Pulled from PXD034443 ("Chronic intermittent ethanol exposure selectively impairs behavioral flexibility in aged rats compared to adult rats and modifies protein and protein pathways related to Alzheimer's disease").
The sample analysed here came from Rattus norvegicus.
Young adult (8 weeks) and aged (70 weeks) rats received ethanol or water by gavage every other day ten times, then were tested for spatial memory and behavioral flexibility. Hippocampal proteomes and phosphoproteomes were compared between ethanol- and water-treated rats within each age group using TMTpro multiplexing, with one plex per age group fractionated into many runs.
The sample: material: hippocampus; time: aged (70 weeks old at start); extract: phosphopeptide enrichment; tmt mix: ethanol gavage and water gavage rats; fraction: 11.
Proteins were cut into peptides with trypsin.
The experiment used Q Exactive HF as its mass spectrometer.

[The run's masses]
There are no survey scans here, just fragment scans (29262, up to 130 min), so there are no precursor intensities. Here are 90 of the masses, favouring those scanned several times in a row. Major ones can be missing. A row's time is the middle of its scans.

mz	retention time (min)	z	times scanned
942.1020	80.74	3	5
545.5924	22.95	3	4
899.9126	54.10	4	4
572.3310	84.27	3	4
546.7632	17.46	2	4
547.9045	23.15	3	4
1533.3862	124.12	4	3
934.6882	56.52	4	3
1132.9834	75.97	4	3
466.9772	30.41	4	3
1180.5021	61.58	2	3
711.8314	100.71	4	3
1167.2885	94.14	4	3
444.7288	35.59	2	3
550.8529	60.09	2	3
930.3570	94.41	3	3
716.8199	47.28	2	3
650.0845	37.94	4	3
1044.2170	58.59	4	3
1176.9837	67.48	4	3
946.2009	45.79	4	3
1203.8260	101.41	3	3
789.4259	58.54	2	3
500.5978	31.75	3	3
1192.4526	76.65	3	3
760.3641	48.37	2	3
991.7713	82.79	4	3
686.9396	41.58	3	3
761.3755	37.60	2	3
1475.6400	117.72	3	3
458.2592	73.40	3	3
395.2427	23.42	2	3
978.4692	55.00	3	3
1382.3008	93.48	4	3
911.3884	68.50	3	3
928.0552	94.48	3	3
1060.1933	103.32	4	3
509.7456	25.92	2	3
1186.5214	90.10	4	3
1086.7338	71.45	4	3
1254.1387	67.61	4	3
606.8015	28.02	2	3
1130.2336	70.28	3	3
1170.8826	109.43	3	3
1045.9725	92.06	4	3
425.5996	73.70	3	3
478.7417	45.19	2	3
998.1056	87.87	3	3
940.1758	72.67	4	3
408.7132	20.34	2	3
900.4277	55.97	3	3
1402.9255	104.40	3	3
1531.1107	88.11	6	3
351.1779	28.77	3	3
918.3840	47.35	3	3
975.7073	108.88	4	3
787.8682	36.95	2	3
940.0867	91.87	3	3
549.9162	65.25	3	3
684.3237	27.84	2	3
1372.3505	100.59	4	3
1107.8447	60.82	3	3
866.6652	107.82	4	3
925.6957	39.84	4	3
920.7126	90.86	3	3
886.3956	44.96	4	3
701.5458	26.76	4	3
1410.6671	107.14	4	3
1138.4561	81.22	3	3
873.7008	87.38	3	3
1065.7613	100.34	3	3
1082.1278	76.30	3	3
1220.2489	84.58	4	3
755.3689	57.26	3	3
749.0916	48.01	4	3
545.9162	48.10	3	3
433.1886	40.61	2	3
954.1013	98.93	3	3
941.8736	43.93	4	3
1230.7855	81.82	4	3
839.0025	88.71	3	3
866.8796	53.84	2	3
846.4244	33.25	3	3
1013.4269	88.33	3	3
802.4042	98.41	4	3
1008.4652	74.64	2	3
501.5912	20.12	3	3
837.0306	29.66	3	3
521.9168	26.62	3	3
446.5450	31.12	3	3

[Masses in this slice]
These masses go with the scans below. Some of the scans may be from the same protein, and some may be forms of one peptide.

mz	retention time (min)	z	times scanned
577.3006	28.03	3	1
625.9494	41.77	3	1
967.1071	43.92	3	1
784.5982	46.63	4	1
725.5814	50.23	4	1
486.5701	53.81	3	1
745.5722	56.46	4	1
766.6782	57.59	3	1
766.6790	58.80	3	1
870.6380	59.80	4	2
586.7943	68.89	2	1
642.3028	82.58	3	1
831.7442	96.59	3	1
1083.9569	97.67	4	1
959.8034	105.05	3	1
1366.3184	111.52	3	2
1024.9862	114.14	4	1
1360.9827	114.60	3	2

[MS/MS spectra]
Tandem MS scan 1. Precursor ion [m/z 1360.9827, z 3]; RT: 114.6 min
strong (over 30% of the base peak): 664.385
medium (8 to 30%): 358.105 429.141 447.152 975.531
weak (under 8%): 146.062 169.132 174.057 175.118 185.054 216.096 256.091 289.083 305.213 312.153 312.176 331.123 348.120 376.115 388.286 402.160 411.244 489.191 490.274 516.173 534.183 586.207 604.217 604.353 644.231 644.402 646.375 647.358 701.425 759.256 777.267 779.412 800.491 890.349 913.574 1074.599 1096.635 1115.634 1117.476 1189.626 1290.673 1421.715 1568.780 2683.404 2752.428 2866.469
Fragment ions: 664.385 -> y6, 975.531 -> y9, 429.141 -> b4-H2O, 358.105 -> b3-H2O, 447.152 -> b4, 1074.599 -> y10, 175.118 -> y1, 777.267 -> b7, 376.115 -> b3, 534.183 -> b5, 779.412 -> y7, 331.123 -> internal SQD, 289.083 -> b2, 647.358 -> y6-NH3, 759.256 -> b7-H2O, 411.244 -> y3, 312.153 -> internal DVP, 312.176 -> y2, 174.057 -> b1, 2683.404 -> y22, 1290.673 -> y12, 1117.476 -> b10, 516.173 -> b5-H2O, 348.120 -> a3, 800.491 -> internal PNK(tmtpro)GV, 1189.626 -> y11, 402.160 -> internal ASQD, 146.062 -> a1, 490.274 -> internal PGVVH, 913.574 -> internal PNK(tmtpro)GVL, 644.402 -> internal PNK(tmtpro), 1421.715 -> y13, 305.213 -> intact tag, 216.096 -> internal SQ, 701.425 -> internal PNK(tmtpro)G, 890.349 -> b8, 2752.428 -> y23-H3PO4, 2866.469 -> y24-H3PO4, 1568.780 -> y14, 644.231 -> b6-H2O
Candidate: (ac)-MDSASQDINLNS(ph)PNK(tmtpro)GVLSDFMTDVPVDPGVVHR, 90%; alternatively (ac)-MDSASQDINLNSPNK(tmtpro)GVLS(ph)DFMTDVPVDPGVVHR, 10%
From: Tumor protein D52-like 2, isoform CRA_b (Tpd52l2, A6KM07)

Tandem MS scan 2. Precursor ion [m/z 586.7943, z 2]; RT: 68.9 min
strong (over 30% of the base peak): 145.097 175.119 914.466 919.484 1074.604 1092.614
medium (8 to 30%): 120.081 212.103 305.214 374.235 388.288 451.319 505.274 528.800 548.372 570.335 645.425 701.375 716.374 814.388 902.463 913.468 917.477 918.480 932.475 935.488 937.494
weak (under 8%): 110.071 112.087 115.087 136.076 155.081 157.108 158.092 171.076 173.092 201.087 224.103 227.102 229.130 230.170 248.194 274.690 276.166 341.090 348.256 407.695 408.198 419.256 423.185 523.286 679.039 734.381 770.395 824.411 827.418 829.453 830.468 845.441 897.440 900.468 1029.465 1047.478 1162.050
Fragment ions: none made
Candidate: unidentified

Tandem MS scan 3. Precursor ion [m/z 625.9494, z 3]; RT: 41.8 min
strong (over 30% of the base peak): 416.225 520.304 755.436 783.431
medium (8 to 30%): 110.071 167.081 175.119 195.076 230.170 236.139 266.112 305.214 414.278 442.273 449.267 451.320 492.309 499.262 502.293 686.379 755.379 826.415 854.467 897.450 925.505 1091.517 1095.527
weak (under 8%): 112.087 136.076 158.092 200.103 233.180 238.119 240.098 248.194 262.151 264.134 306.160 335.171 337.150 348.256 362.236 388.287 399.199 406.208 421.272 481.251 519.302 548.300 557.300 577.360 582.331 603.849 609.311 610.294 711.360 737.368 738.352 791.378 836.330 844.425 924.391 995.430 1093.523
Fragment ions: 520.304 -> b3, 416.225 -> y4, 783.431 -> b6-H3PO4, 826.415 -> y8-H3PO4, 686.379 -> b5-H3PO4, 449.267 -> b2, 854.467 -> b7-H3PO4, 492.309 -> a3, 499.262 -> y5-H3PO4, 925.505 -> b8-H3PO4, 755.379 -> y7-H3PO4, 175.119 -> y1, 897.450 -> y9-H3PO4, 305.214 -> intact tag, 502.293 -> b3-H2O, 924.391 -> y8, 399.199 -> y4-NH3, 836.330 -> y7-NH3, 362.236 -> b1, 995.430 -> y9, 262.151 -> y2, 112.087 -> imm(R-NH3), 421.272 -> a2, 158.092 -> y1-NH3, 200.103 -> y4-NH3 2+
Candidate: (tmtpro)-GSAPS(ph)PAAQQT(ph)PGSR, 99%
From: Two pore calcium channel protein 1 (Tpcn1, Q9WTN5)

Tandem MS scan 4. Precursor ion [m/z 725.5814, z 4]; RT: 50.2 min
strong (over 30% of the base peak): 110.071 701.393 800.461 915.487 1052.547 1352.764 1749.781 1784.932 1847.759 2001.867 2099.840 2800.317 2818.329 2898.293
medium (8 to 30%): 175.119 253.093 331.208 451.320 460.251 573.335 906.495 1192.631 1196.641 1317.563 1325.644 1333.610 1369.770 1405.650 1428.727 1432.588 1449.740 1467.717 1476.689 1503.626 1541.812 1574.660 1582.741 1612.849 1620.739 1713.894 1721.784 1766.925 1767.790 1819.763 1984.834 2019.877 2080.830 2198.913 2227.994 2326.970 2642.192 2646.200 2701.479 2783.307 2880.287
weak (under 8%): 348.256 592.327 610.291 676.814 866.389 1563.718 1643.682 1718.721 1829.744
Fragment ions: 915.487 -> y8, 110.071 -> imm(H), 1052.547 -> y9, 800.461 -> y7, 1749.781 -> b15-H3PO4, 2099.840 -> b17, 701.393 -> y6, 2001.867 -> b17-H3PO4, 1847.759 -> b15, 1432.588 -> b10, 331.208 -> y3, 573.335 -> y5, 1503.626 -> b11, 175.119 -> y1, 460.251 -> y4, 1325.644 -> y12, 253.093 -> internal HD, 1620.739 -> b14-H3PO4, 1984.834 -> b16, 1317.563 -> b9, 1476.689 -> b12-H3PO4, 2326.970 -> b19, 1582.741 -> y15, 1574.660 -> b12, 906.495 -> b6, 1405.650 -> b11-H3PO4, 1819.763 -> a15, 2198.913 -> b18, 1467.717 -> y14, 592.327 -> b3, 1563.718 -> b13-H3PO4, 1643.682 -> b13-H2O, 1829.744 -> b15-H2O, 610.291 -> b9-H3PO4 2+, 1718.721 -> b14
Candidate: (tmtpro)-TGESARS(ph)EDDAASGEHDVQIEGVR, 85%; alternatively (tmtpro)-TGES(ph)ARSEDDAASGEHDVQIEGVR, 10%
From: Synaptic vesicle 2-related protein (Svop, Q9Z2I7)

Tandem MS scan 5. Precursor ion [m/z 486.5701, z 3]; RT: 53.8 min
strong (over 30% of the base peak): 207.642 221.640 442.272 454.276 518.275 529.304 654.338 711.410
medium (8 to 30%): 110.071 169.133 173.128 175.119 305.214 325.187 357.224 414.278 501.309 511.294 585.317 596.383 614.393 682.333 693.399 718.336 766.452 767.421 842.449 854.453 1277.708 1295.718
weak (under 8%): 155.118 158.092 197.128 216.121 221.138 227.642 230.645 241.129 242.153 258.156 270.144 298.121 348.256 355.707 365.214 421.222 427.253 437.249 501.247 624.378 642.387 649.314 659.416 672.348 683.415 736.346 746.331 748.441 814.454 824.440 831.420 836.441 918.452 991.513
Fragment ions: 711.410 -> b4-H3PO4, 454.276 -> y4-CH4SO, 529.304 -> b2, 221.640 -> b1 2+, 442.272 -> b1, 518.275 -> y4, 511.294 -> b2-H2O, 501.309 -> a2, 110.071 -> imm(H), 842.449 -> b5-H3PO4, 414.278 -> a1, 614.393 -> a3, 718.336 -> y6-H3PO4, 585.317 -> y5-CH4SO, 175.119 -> y1, 305.214 -> intact tag, 169.133 -> internal PV-CO, 357.224 -> y3-CH4SO, 258.156 -> y2-CH4SO, 918.452 -> y8-H3PO4, 624.378 -> b3-H2O, 831.420 -> y7-H3PO4, 649.314 -> y5, 421.222 -> y3, 197.128 -> internal PV, 642.387 -> b3, 501.247 -> y4-NH3, 158.092 -> y1-NH3
Candidate: (tmtpro)-HSIS(ph)MPVM(ox)R, 99%
From: Tumor protein D52-like 2, isoform CRA_b (Tpd52l2, A6KM07)

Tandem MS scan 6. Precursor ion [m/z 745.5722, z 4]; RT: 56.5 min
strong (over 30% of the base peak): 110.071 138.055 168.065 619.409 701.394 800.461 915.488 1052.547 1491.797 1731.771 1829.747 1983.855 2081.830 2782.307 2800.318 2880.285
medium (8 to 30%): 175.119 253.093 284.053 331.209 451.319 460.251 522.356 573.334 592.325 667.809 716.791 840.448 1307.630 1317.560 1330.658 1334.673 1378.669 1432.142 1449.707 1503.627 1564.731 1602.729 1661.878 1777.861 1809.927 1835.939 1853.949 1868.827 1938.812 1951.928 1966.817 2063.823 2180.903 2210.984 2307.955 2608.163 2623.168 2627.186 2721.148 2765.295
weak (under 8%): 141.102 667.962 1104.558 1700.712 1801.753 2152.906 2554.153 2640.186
Against scan 4, the neutral mass is about 79.96 Da heavier. Shared peaks include that scan's y1, y3, y4, y5, y6, y7, y8 and y9.
Fragment ions: 915.488 -> y8, 2081.830 -> b17-H3PO4, 110.071 -> imm(H), 800.461 -> y7, 701.394 -> y6, 1052.547 -> y9, 1829.747 -> b15-H3PO4, 573.334 -> y5, 175.119 -> y1, 331.209 -> y3, 1449.707 -> y14-H3PO4, 1564.731 -> y15-H3PO4, 667.809 -> b10-H3PO4 2+, 716.791 -> b10 2+, 460.251 -> y4, 1307.630 -> y12-H3PO4, 1378.669 -> y13-H3PO4, 2180.903 -> b18-H3PO4, 1317.560 -> b9, 1966.817 -> b16-H3PO4, 592.325 -> b3, 1503.627 -> b11, 1104.558 -> b8-H3PO4, 1700.712 -> b14-H3PO4
Candidate: (tmtpro)-TGES(ph)ARSEDDAAS(ph)GEHDVQIEGVR, 70%; alternatively (tmtpro)-TGESARS(ph)EDDAAS(ph)GEHDVQIEGVR, 25%
From: Synaptic vesicle 2-related protein (Svop, Q9Z2I7)

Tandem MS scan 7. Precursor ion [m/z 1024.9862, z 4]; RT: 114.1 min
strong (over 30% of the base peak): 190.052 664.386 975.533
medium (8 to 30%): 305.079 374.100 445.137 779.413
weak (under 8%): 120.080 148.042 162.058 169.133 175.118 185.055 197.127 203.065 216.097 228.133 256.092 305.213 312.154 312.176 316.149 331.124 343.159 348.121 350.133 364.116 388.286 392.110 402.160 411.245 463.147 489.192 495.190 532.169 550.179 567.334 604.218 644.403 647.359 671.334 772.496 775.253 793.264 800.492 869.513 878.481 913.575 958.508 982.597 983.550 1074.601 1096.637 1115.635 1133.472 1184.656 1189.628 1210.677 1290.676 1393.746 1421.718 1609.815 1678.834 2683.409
Against scan 1, this peptide measures about 15.99 Da heavier. Shared peaks include scan 1's y6, y7, y9, y10, y11, y12, y13 and y22. Moved by the same mass: scan 1's b1 to 190.052, b2 to 305.079, b3 to 392.110, b4 to 463.147, b5 to 550.179.
Fragment ions: 664.386 -> y6, 975.533 -> y9, 190.052 -> b1, 445.137 -> b4-H2O, 374.100 -> b3-H2O, 779.413 -> y7, 305.079 -> b2, 1074.601 -> y10, 312.154 -> internal DVP, 392.110 -> b3, 169.133 -> internal VP-CO, 175.118 -> y1, 1290.676 -> y12, 463.147 -> b4, 331.124 -> internal SQD, 1189.628 -> y11, 878.481 -> y8, 120.080 -> imm(F), 800.492 -> internal PNK(tmtpro)GV, 411.245 -> y3, 793.264 -> b7, 567.334 -> y5, 647.359 -> y6-NH3, 550.179 -> b5, 312.176 -> y2, 775.253 -> b7-H2O, 1421.718 -> y13, 197.127 -> internal VP, 162.058 -> a1, 913.575 -> internal PNK(tmtpro)GVL, 364.116 -> a3, 644.403 -> internal PNK(tmtpro), 2683.409 -> y22, 350.133 -> internal SDF, 228.133 -> internal IN, 402.160 -> internal ASQD, 203.065 -> internal DS, 216.097 -> internal SQ, 316.149 -> internal LSD, 343.159 -> internal DIN, 532.169 -> b5-H2O, 1133.472 -> b10, 348.121 -> internal MTD, 185.055 -> internal DS-H2O, 305.213 -> intact tag, 958.508 -> y9-NH3, 495.190 -> internal DFMT
Candidate: (ac)-M(ox)DSASQDINLNS(ph)PNK(tmtpro)GVLSDFMTDVPVDPGVVHR, 90%; alternatively (ac)-M(ox)DSASQDINLNSPNK(tmtpro)GVLS(ph)DFMTDVPVDPGVVHR, 10%
From: Tumor protein D52-like 2, isoform CRA_b (Tpd52l2, A6KM07)

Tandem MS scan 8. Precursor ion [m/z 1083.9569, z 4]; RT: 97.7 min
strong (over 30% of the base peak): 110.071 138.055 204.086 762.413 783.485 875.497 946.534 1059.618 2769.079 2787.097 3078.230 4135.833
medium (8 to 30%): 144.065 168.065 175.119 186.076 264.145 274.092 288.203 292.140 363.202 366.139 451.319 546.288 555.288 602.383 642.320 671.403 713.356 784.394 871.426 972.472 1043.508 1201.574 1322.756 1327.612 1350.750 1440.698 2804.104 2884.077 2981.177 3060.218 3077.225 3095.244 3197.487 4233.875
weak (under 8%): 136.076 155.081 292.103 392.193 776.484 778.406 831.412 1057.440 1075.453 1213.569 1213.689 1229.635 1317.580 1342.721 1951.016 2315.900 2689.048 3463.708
Fragment ions: 946.534 -> b6, 762.413 -> b4, 1059.618 -> b7, 875.497 -> b5, 110.071 -> imm(H), 602.383 -> b3, 175.119 -> y1, 292.140 -> internal PGH, 546.288 -> y4, 1350.750 -> b10, 288.203 -> y2, 1322.756 -> a10, 1075.453 -> y9-H3PO4, 1213.689 -> b9
Candidate: (tmtpro)-SPLC(cam)LALPGHPGTS(ph)EGRPEDDEDTEDSEES(ph)DEELR, 25%; alternatively (tmtpro)-SPLC(cam)LALPGHPGTSEGRPEDDEDT(ph)EDSEES(ph)DEELR, 20%; alternatively (tmtpro)-SPLC(cam)LALPGHPGT(ph)SEGRPEDDEDTEDSEES(ph)DEELR, 15%; alternatively (tmtpro)-SPLC(cam)LALPGHPGTS(ph)EGRPEDDEDTEDS(ph)EESDEELR, 10%
From: Apoptosis-associated tyrosine kinase (Aatk, A0ABK0M0C0), if the peptide is right

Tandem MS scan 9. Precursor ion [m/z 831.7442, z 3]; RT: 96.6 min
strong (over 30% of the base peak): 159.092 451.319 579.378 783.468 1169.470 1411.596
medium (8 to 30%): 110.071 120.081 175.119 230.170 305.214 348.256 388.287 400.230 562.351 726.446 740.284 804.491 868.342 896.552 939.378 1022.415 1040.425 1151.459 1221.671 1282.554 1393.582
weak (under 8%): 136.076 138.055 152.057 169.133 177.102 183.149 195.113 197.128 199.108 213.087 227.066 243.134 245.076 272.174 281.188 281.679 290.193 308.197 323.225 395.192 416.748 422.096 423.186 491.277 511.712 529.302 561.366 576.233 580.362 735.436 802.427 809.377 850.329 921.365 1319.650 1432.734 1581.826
Fragment ions: 159.092 -> imm(W), 783.468 -> y4, 451.319 -> y1, 1411.596 -> b13, 1169.470 -> b11, 579.378 -> y2, 120.081 -> imm(F), 726.446 -> y3, 1282.554 -> b12, 562.351 -> y2-NH3, 1151.459 -> b11-H2O, 896.552 -> y5, 868.342 -> b8, 110.071 -> imm(H), 305.214 -> intact tag, 740.284 -> b7, 1022.415 -> b10-H2O, 939.378 -> b9, 1040.425 -> b10, 1393.582 -> b13-H2O, 921.365 -> b9-H2O, 281.679 -> y2-NH3 2+, 576.233 -> b11-H2O 2+, 243.134 -> internal EI, 511.712 -> b10-H2O 2+, 850.329 -> b8-H2O, 245.076 -> b2, 561.366 -> y2-H2O, 290.193 -> y2 2+, 227.066 -> b2-H2O
Candidate: EDESAAHQATEIEWLGFQK(tmtpro), 99%
From: Ermin (Ermn, Q5RJL0)

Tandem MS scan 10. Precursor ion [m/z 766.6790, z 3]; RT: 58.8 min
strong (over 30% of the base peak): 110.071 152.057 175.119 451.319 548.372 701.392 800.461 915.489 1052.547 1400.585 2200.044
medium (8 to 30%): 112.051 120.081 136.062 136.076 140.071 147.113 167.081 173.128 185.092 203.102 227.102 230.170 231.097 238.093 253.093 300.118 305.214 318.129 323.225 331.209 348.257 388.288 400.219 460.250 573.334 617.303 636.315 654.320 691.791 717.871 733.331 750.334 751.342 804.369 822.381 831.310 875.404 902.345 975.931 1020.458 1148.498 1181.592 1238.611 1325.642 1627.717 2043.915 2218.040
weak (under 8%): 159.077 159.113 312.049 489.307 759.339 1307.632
Compared with scan 4, this peptide measures about 601.28 Da lighter. Recurring here: scan 4's y3, y4, y5, y6, y7, y8, y9 and y12. Shifted by that mass: that scan's b10 to 831.310 (b4 here), b11 to 902.345 (b5 here).
Fragment ions: 110.071 -> imm(H), 915.489 -> y8, 1052.547 -> y9, 800.461 -> y7, 701.392 -> y6, 175.119 -> y1, 1400.585 -> b11-H3PO4, 331.209 -> y3, 733.331 -> b4-H3PO4, 1148.498 -> b9-H3PO4, 1325.642 -> y12, 305.214 -> intact tag, 460.250 -> y4, 253.093 -> internal HD, 1627.717 -> b13-H3PO4, 573.334 -> y5, 804.369 -> b5-H3PO4, 1238.611 -> y11, 875.404 -> b6-H3PO4, 831.310 -> b4, 902.345 -> b5, 654.320 -> y12-H2O 2+, 750.334 -> b12-H3PO4 2+, 1181.592 -> y10, 1307.632 -> y12-H2O, 159.077 -> internal AS
Candidate: (tmtpro)-S(ph)EDDAASGEHDVQIEGVR, 80%; alternatively (tmtpro)-SEDDAAS(ph)GEHDVQIEGVR, 20%
From: Synaptic vesicle 2-related protein (Svop, Q9Z2I7)

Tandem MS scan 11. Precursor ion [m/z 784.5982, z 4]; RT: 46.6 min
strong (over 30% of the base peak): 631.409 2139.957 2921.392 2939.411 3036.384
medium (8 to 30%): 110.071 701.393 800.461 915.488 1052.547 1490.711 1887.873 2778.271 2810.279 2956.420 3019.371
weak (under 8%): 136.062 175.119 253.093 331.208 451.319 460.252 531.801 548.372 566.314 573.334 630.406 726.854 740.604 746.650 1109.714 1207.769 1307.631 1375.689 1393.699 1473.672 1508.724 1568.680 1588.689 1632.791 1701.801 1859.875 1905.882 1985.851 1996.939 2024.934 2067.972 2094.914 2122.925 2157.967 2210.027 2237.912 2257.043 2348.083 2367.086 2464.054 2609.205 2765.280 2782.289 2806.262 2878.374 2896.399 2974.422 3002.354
Against scan 4, the neutral mass is about 236.07 Da heavier. Recurring here: scan 4's y1, y3, y4, y5, y6, y7, y8 and y9.
Fragment ions: 915.488 -> y8, 800.461 -> y7, 701.393 -> y6, 1052.547 -> y9, 110.071 -> imm(H), 1490.711 -> b11-H3PO4, 1588.689 -> b11, 331.208 -> y3, 2122.925 -> b17-H3PO4, 1985.851 -> b16-H3PO4, 175.119 -> y1, 573.334 -> y5, 1375.689 -> b10-H3PO4, 1307.631 -> y12-H3PO4, 1473.672 -> b10, 460.252 -> y4, 531.801 -> b7 2+, 1632.791 -> b13-H3PO4, 566.314 -> b8-H3PO4 2+
Candidate: (tmtpro)-RTGESARS(ph)EDDAAS(ph)GEHDVQIEGVR, 85%; alternatively (tmtpro)-RTGES(ph)ARSEDDAAS(ph)GEHDVQIEGVR, 5%; alternatively (tmtpro)-RT(ph)GESARSEDDAAS(ph)GEHDVQIEGVR, 5%
From: Synaptic vesicle 2-related protein (Svop, Q9Z2I7)

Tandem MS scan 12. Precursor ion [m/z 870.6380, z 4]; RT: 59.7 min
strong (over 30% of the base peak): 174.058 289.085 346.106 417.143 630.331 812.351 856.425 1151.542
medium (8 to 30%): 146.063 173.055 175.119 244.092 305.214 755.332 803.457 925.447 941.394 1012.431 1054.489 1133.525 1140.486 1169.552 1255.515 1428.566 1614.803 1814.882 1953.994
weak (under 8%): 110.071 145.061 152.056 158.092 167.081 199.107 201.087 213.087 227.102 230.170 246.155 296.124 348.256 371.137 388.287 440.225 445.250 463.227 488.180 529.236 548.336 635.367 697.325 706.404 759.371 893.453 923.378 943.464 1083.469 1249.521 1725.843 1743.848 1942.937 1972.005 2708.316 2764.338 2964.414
Fragment ions: none made
Candidate: unidentified

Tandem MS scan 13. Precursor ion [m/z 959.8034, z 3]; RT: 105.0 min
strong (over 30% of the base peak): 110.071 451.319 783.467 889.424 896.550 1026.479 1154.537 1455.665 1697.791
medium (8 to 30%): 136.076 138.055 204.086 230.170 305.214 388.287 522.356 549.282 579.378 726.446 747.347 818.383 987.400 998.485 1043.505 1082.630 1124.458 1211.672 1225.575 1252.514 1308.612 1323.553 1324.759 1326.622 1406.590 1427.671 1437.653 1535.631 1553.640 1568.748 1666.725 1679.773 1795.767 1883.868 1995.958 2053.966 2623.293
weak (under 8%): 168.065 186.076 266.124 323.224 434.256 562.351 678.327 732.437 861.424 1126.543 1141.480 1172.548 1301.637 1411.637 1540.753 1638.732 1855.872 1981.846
Compared with scan 9, this peptide measures about 384.18 Da heavier. The peaks in common include scan 9's y1, y2, y3, y4 and y5. Moved by the same mass: scan 9's b7 to 1124.458, b8 to 1252.514, b9 to 1323.553, b11 to 1553.640, b12 to 1666.725.
Fragment ions: 783.467 -> y4, 1697.791 -> b13-H3PO4, 1455.665 -> b11-H3PO4, 1154.537 -> b8-H3PO4, 451.319 -> y1, 896.550 -> y5, 1026.479 -> b7-H3PO4, 110.071 -> imm(H), 889.424 -> b6-H3PO4, 1225.575 -> b9-H3PO4, 1082.630 -> y6, 1795.767 -> b13, 1568.748 -> b12-H3PO4, 579.378 -> y2, 726.446 -> y3, 1211.672 -> y7, 1553.640 -> b11, 1326.622 -> b10-H3PO4, 1252.514 -> b8, 818.383 -> b5-H3PO4, 1883.868 -> b14-H3PO4, 1323.553 -> b9, 1535.631 -> b11-H2O, 1406.590 -> b10-H2O, 549.282 -> b2, 1666.725 -> b12, 2053.966 -> b16-H3PO4, 305.214 -> intact tag, 987.400 -> b6, 1124.458 -> b7, 747.347 -> b4-H3PO4, 1324.759 -> y8, 562.351 -> y2-NH3, 1638.732 -> a12, 678.327 -> b3, 266.124 -> internal HQ, 434.256 -> b1, 1981.846 -> b14
Candidate: (tmtpro)-EDES(ph)AAHQATEIEWLGFQK(tmtpro), 99%
From: Ermin (Ermn, Q5RJL0)

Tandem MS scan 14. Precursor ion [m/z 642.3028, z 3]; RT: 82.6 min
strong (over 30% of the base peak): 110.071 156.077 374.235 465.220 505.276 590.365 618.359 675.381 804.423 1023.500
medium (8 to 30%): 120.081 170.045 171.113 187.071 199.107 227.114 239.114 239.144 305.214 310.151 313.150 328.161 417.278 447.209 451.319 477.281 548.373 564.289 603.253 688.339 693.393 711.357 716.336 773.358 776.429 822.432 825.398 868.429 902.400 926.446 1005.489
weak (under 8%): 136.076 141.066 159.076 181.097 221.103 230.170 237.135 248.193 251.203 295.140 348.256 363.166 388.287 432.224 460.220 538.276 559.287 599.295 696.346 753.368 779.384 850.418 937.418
Fragment ions: 505.276 -> b2-H3PO4, 804.423 -> b5-H3PO4, 156.077 -> y1, 110.071 -> imm(H), 675.381 -> b4-H3PO4, 465.220 -> y4, 1023.500 -> y9, 618.359 -> b3-H3PO4, 926.446 -> y8, 902.400 -> b5, 825.398 -> y7, 773.358 -> b4, 171.113 -> internal IG, 187.071 -> internal GE, 227.114 -> y2, 564.289 -> y5, 328.161 -> y3, 239.114 -> internal HT, 716.336 -> b3, 447.209 -> y4-H2O, 711.357 -> y6, 120.081 -> imm(F), 199.107 -> internal PT, 688.339 -> a3, 305.214 -> intact tag, 310.151 -> y3-H2O, 603.253 -> b2, 313.150 -> internal PTN, 1005.489 -> y9-H2O, 696.346 -> internal PTNFVH, 295.140 -> internal PTN-H2O, 159.076 -> internal GE-CO, 460.220 -> internal PTNF, 559.287 -> internal PTNFV, 181.097 -> internal PT-H2O, 363.166 -> internal TNF, 237.135 -> internal VH, 221.103 -> internal HT-H2O
Candidate: (tmtpro)-S(ph)MIGEPTNFVHTAH, 99%
From: CDC42 small effector protein 2 (Cdc42se2, A1L1K4)

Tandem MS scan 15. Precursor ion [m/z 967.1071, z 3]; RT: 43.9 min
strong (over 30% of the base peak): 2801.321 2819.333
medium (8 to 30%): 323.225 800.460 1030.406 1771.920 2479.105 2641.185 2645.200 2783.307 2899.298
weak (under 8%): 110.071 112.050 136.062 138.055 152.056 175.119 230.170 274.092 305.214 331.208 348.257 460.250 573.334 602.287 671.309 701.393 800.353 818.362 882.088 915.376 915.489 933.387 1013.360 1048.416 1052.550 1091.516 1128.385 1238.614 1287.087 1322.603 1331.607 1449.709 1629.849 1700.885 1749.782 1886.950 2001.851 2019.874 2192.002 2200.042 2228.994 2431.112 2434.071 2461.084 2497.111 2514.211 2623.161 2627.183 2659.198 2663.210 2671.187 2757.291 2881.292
Same neutral mass as scan 4, at another charge, but 6 min earlier. A modification may sit on another residue here, which would move the fragments between the two sites. Shared peaks include that scan's y1, y3, y4, y5, y6, y7, y8 and y9.
Fragment ions: 2899.298 -> parent, 800.460 -> y7, 175.119 -> y1, 1052.550 -> y9, 2001.851 -> b17-H3PO4, 331.208 -> y3, 915.376 -> b15-H2O 2+, 915.489 -> y8, 1749.782 -> b15-H3PO4, 110.071 -> imm(H), 1238.614 -> y11, 2228.994 -> b19-H3PO4, 701.393 -> y6, 573.334 -> y5, 305.214 -> intact tag, 460.250 -> y4, 1449.709 -> y14-H3PO4
Candidate: (tmtpro)-TGESARSEDDAAS(ph)GEHDVQIEGVR, 75%; alternatively (tmtpro)-T(ph)GESARSEDDAASGEHDVQIEGVR, 5%; alternatively (tmtpro)-TGESARS(ph)EDDAASGEHDVQIEGVR, 5%
From: Synaptic vesicle 2-related protein (Svop, Q9Z2I7)

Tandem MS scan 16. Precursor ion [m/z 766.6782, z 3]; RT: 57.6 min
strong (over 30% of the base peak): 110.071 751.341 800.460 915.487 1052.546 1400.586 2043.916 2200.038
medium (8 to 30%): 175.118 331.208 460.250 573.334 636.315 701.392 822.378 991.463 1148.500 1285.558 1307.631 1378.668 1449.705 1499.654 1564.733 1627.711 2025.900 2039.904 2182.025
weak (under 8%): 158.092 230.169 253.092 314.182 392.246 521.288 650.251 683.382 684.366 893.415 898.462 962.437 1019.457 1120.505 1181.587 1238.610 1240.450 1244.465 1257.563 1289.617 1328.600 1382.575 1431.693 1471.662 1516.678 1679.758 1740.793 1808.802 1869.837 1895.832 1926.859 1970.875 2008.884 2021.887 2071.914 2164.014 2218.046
Against scan 4, the neutral mass is about 601.28 Da lighter. Shared peaks include that scan's y1, y3, y4, y5, y6, y7, y8 and y9.
Fragment ions: 915.487 -> y8, 800.460 -> y7, 1052.546 -> y9, 1400.586 -> b11-H3PO4, 751.341 -> b4, 110.071 -> imm(H), 701.392 -> y6, 1148.500 -> b9-H3PO4, 1307.631 -> y12-H3PO4, 1449.705 -> y14-H3PO4, 822.378 -> b5, 1378.668 -> y13-H3PO4, 331.208 -> y3, 1627.711 -> b13-H3PO4, 175.118 -> y1, 573.334 -> y5, 1499.654 -> b12-H3PO4, 636.315 -> b3, 1564.733 -> y15-H3PO4, 460.250 -> y4, 1285.558 -> b10-H3PO4, 1019.457 -> b8-H3PO4, 253.092 -> internal HD, 893.415 -> b6, 1181.587 -> y10, 1679.758 -> y16-H3PO4, 962.437 -> b7-H3PO4, 1238.610 -> y11, 521.288 -> b2, 1926.859 -> b16-H3PO4, 1808.802 -> y17-H3PO4, 1869.837 -> b15-H3PO4, 1740.793 -> b14-H3PO4, 158.092 -> y1-NH3, 684.366 -> y6-NH3, 392.246 -> b1, 314.182 -> y3-NH3, 683.382 -> y6-H2O, 898.462 -> y8-NH3
Candidate: (tmtpro)-SEDDAAS(ph)GEHDVQIEGVR, 99%
From: Synaptic vesicle 2-related protein (Svop, Q9Z2I7)

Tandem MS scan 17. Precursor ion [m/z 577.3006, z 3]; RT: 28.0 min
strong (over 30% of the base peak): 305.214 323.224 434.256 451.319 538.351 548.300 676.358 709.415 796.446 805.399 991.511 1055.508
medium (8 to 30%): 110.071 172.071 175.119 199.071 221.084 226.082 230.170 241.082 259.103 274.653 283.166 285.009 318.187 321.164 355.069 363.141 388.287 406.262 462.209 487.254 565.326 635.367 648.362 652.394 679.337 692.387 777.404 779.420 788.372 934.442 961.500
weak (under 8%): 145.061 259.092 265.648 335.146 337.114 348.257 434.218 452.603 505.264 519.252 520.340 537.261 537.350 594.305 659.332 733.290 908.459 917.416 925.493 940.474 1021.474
Fragment ions: 676.358 -> b3, 805.399 -> b4, 538.351 -> y2, 434.256 -> b1, 548.300 -> b2, 451.319 -> y1, 305.214 -> intact tag, 796.446 -> y5, 709.415 -> y4, 788.372 -> b4-NH3, 934.442 -> b5, 652.394 -> y3, 692.387 -> y4-NH3, 241.082 -> internal EE-H2O, 635.367 -> y3-NH3, 779.420 -> y5-NH3, 648.362 -> a3, 259.103 -> internal SGN, 172.071 -> internal GN, 777.404 -> a4, 318.187 -> y3-NH3 2+, 406.262 -> a1, 259.092 -> internal EE, 925.493 -> y6, 908.459 -> y6-NH3, 917.416 -> b5-NH3, 520.340 -> y2-H2O, 145.061 -> internal SG, 519.252 -> y7-NH3 2+, 659.332 -> b3-NH3, 1021.474 -> b6
Candidate: (tmtpro)-ENQEESGNSK(tmtpro), 99%
From: Ermin (Ermn, Q5RJL0)

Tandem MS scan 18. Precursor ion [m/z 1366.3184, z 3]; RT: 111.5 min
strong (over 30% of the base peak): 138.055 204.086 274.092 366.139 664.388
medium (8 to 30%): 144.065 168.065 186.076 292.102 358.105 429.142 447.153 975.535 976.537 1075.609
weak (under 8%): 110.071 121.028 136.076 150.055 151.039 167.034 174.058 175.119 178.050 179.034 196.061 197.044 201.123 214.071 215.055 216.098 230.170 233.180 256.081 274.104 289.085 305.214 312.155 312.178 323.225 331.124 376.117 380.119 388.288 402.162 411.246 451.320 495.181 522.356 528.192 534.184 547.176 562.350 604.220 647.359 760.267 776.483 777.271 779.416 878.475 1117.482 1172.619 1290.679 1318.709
The same neutral mass as scan 7, at another charge, but 3 min earlier. A modification may sit on another residue here, which would move the fragments between the two sites. The peaks in common include that scan's y1, y2, y3, y6, y7, y8, y9 and y12.
Fragment ions: 664.388 -> y6, 429.142 -> b4-H2O, 975.535 -> y9, 358.105 -> b3-H2O, 447.153 -> b4, 175.119 -> y1, 779.416 -> y7, 777.271 -> b7, 1290.679 -> y12, 305.214 -> intact tag, 411.246 -> y3, 331.124 -> internal SQD, 534.184 -> b5, 376.117 -> b3, 110.071 -> imm(H), 312.178 -> y2, 289.085 -> b2, 647.359 -> y6-NH3, 312.155 -> internal DVP, 174.058 -> b1, 878.475 -> y8, 274.104 -> internal DSA, 402.162 -> internal ASQD, 1117.482 -> b10
Candidate: (ac)-MDSASQDINLNS(ph)PNK(tmtpro)GVLSDFM(ox)TDVPVDPGVVHR, 55%; alternatively (ac)-MDSASQDINLNSPNK(tmtpro)GVLS(ph)DFM(ox)TDVPVDPGVVHR, 35%
From: Tumor protein D52-like 2, isoform CRA_b (Tpd52l2, A6KM07)

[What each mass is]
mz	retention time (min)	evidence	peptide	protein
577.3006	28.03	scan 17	(tmtpro)-ENQEESGNSK(tmtpro)	Ermn
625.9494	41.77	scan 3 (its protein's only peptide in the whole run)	(tmtpro)-GSAPS(ph)PAAQQT(ph)PGSR	Tpcn1 (rests on one peptide)
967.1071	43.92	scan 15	(tmtpro)-TGESARSEDDAAS(ph)GEHDVQIEGVR (site uncertain)	Svop
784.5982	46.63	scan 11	(tmtpro)-RTGESARS(ph)EDDAAS(ph)GEHDVQIEGVR (site uncertain)	Svop
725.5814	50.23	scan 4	(tmtpro)-TGESARS(ph)EDDAASGEHDVQIEGVR (site uncertain)	Svop
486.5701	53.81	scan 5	(tmtpro)-HSIS(ph)MPVM(ox)R	Tpd52l2
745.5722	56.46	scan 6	(tmtpro)-TGES(ph)ARSEDDAAS(ph)GEHDVQIEGVR (site uncertain)	Svop
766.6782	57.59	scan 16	(tmtpro)-SEDDAAS(ph)GEHDVQIEGVR	Svop
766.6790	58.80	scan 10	(tmtpro)-S(ph)EDDAASGEHDVQIEGVR (site uncertain)	Svop
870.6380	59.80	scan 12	not assigned	-
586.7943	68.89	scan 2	not assigned	-
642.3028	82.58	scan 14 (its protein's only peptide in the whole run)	(tmtpro)-S(ph)MIGEPTNFVHTAH	Cdc42se2 (rests on one peptide)
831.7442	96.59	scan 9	EDESAAHQATEIEWLGFQK(tmtpro)	Ermn
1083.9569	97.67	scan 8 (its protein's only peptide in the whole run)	(tmtpro)-SPLC(cam)LALPGHPGTS(ph)EGRPEDDEDTEDSEES(ph)DEELR (only a guess)	Aatk, if the peptide is right (rests on one peptide)
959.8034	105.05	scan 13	(tmtpro)-EDES(ph)AAHQATEIEWLGFQK(tmtpro)	Ermn
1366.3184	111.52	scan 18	(ac)-MDSASQDINLNS(ph)PNK(tmtpro)GVLSDFM(ox)TDVPVDPGVVHR (site uncertain)	Tpd52l2
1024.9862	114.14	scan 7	(ac)-M(ox)DSASQDINLNS(ph)PNK(tmtpro)GVLSDFMTDVPVDPGVVHR (site uncertain)	Tpd52l2
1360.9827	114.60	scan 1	(ac)-MDSASQDINLNS(ph)PNK(tmtpro)GVLSDFMTDVPVDPGVVHR (site uncertain)	Tpd52l2

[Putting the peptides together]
- Scans 1, 5, 7 and 18: 2 peptides of Tumor protein D52-like 2, isoform CRA_b (Tpd52l2, A6KM07). These scans cover residues 1-34 and 174-182 of its 229 residues.
- Scans 4, 6, 10, 11, 15 and 16: 3 peptides of Synaptic vesicle 2-related protein (Svop, Q9Z2I7). These scans cover residues 18-42 of its 548 residues.
- Scans 9, 13 and 17: 2 peptides of Ermin (Ermn, Q5RJL0). These scans cover residues 55-64 and 142-160 of its 282 residues.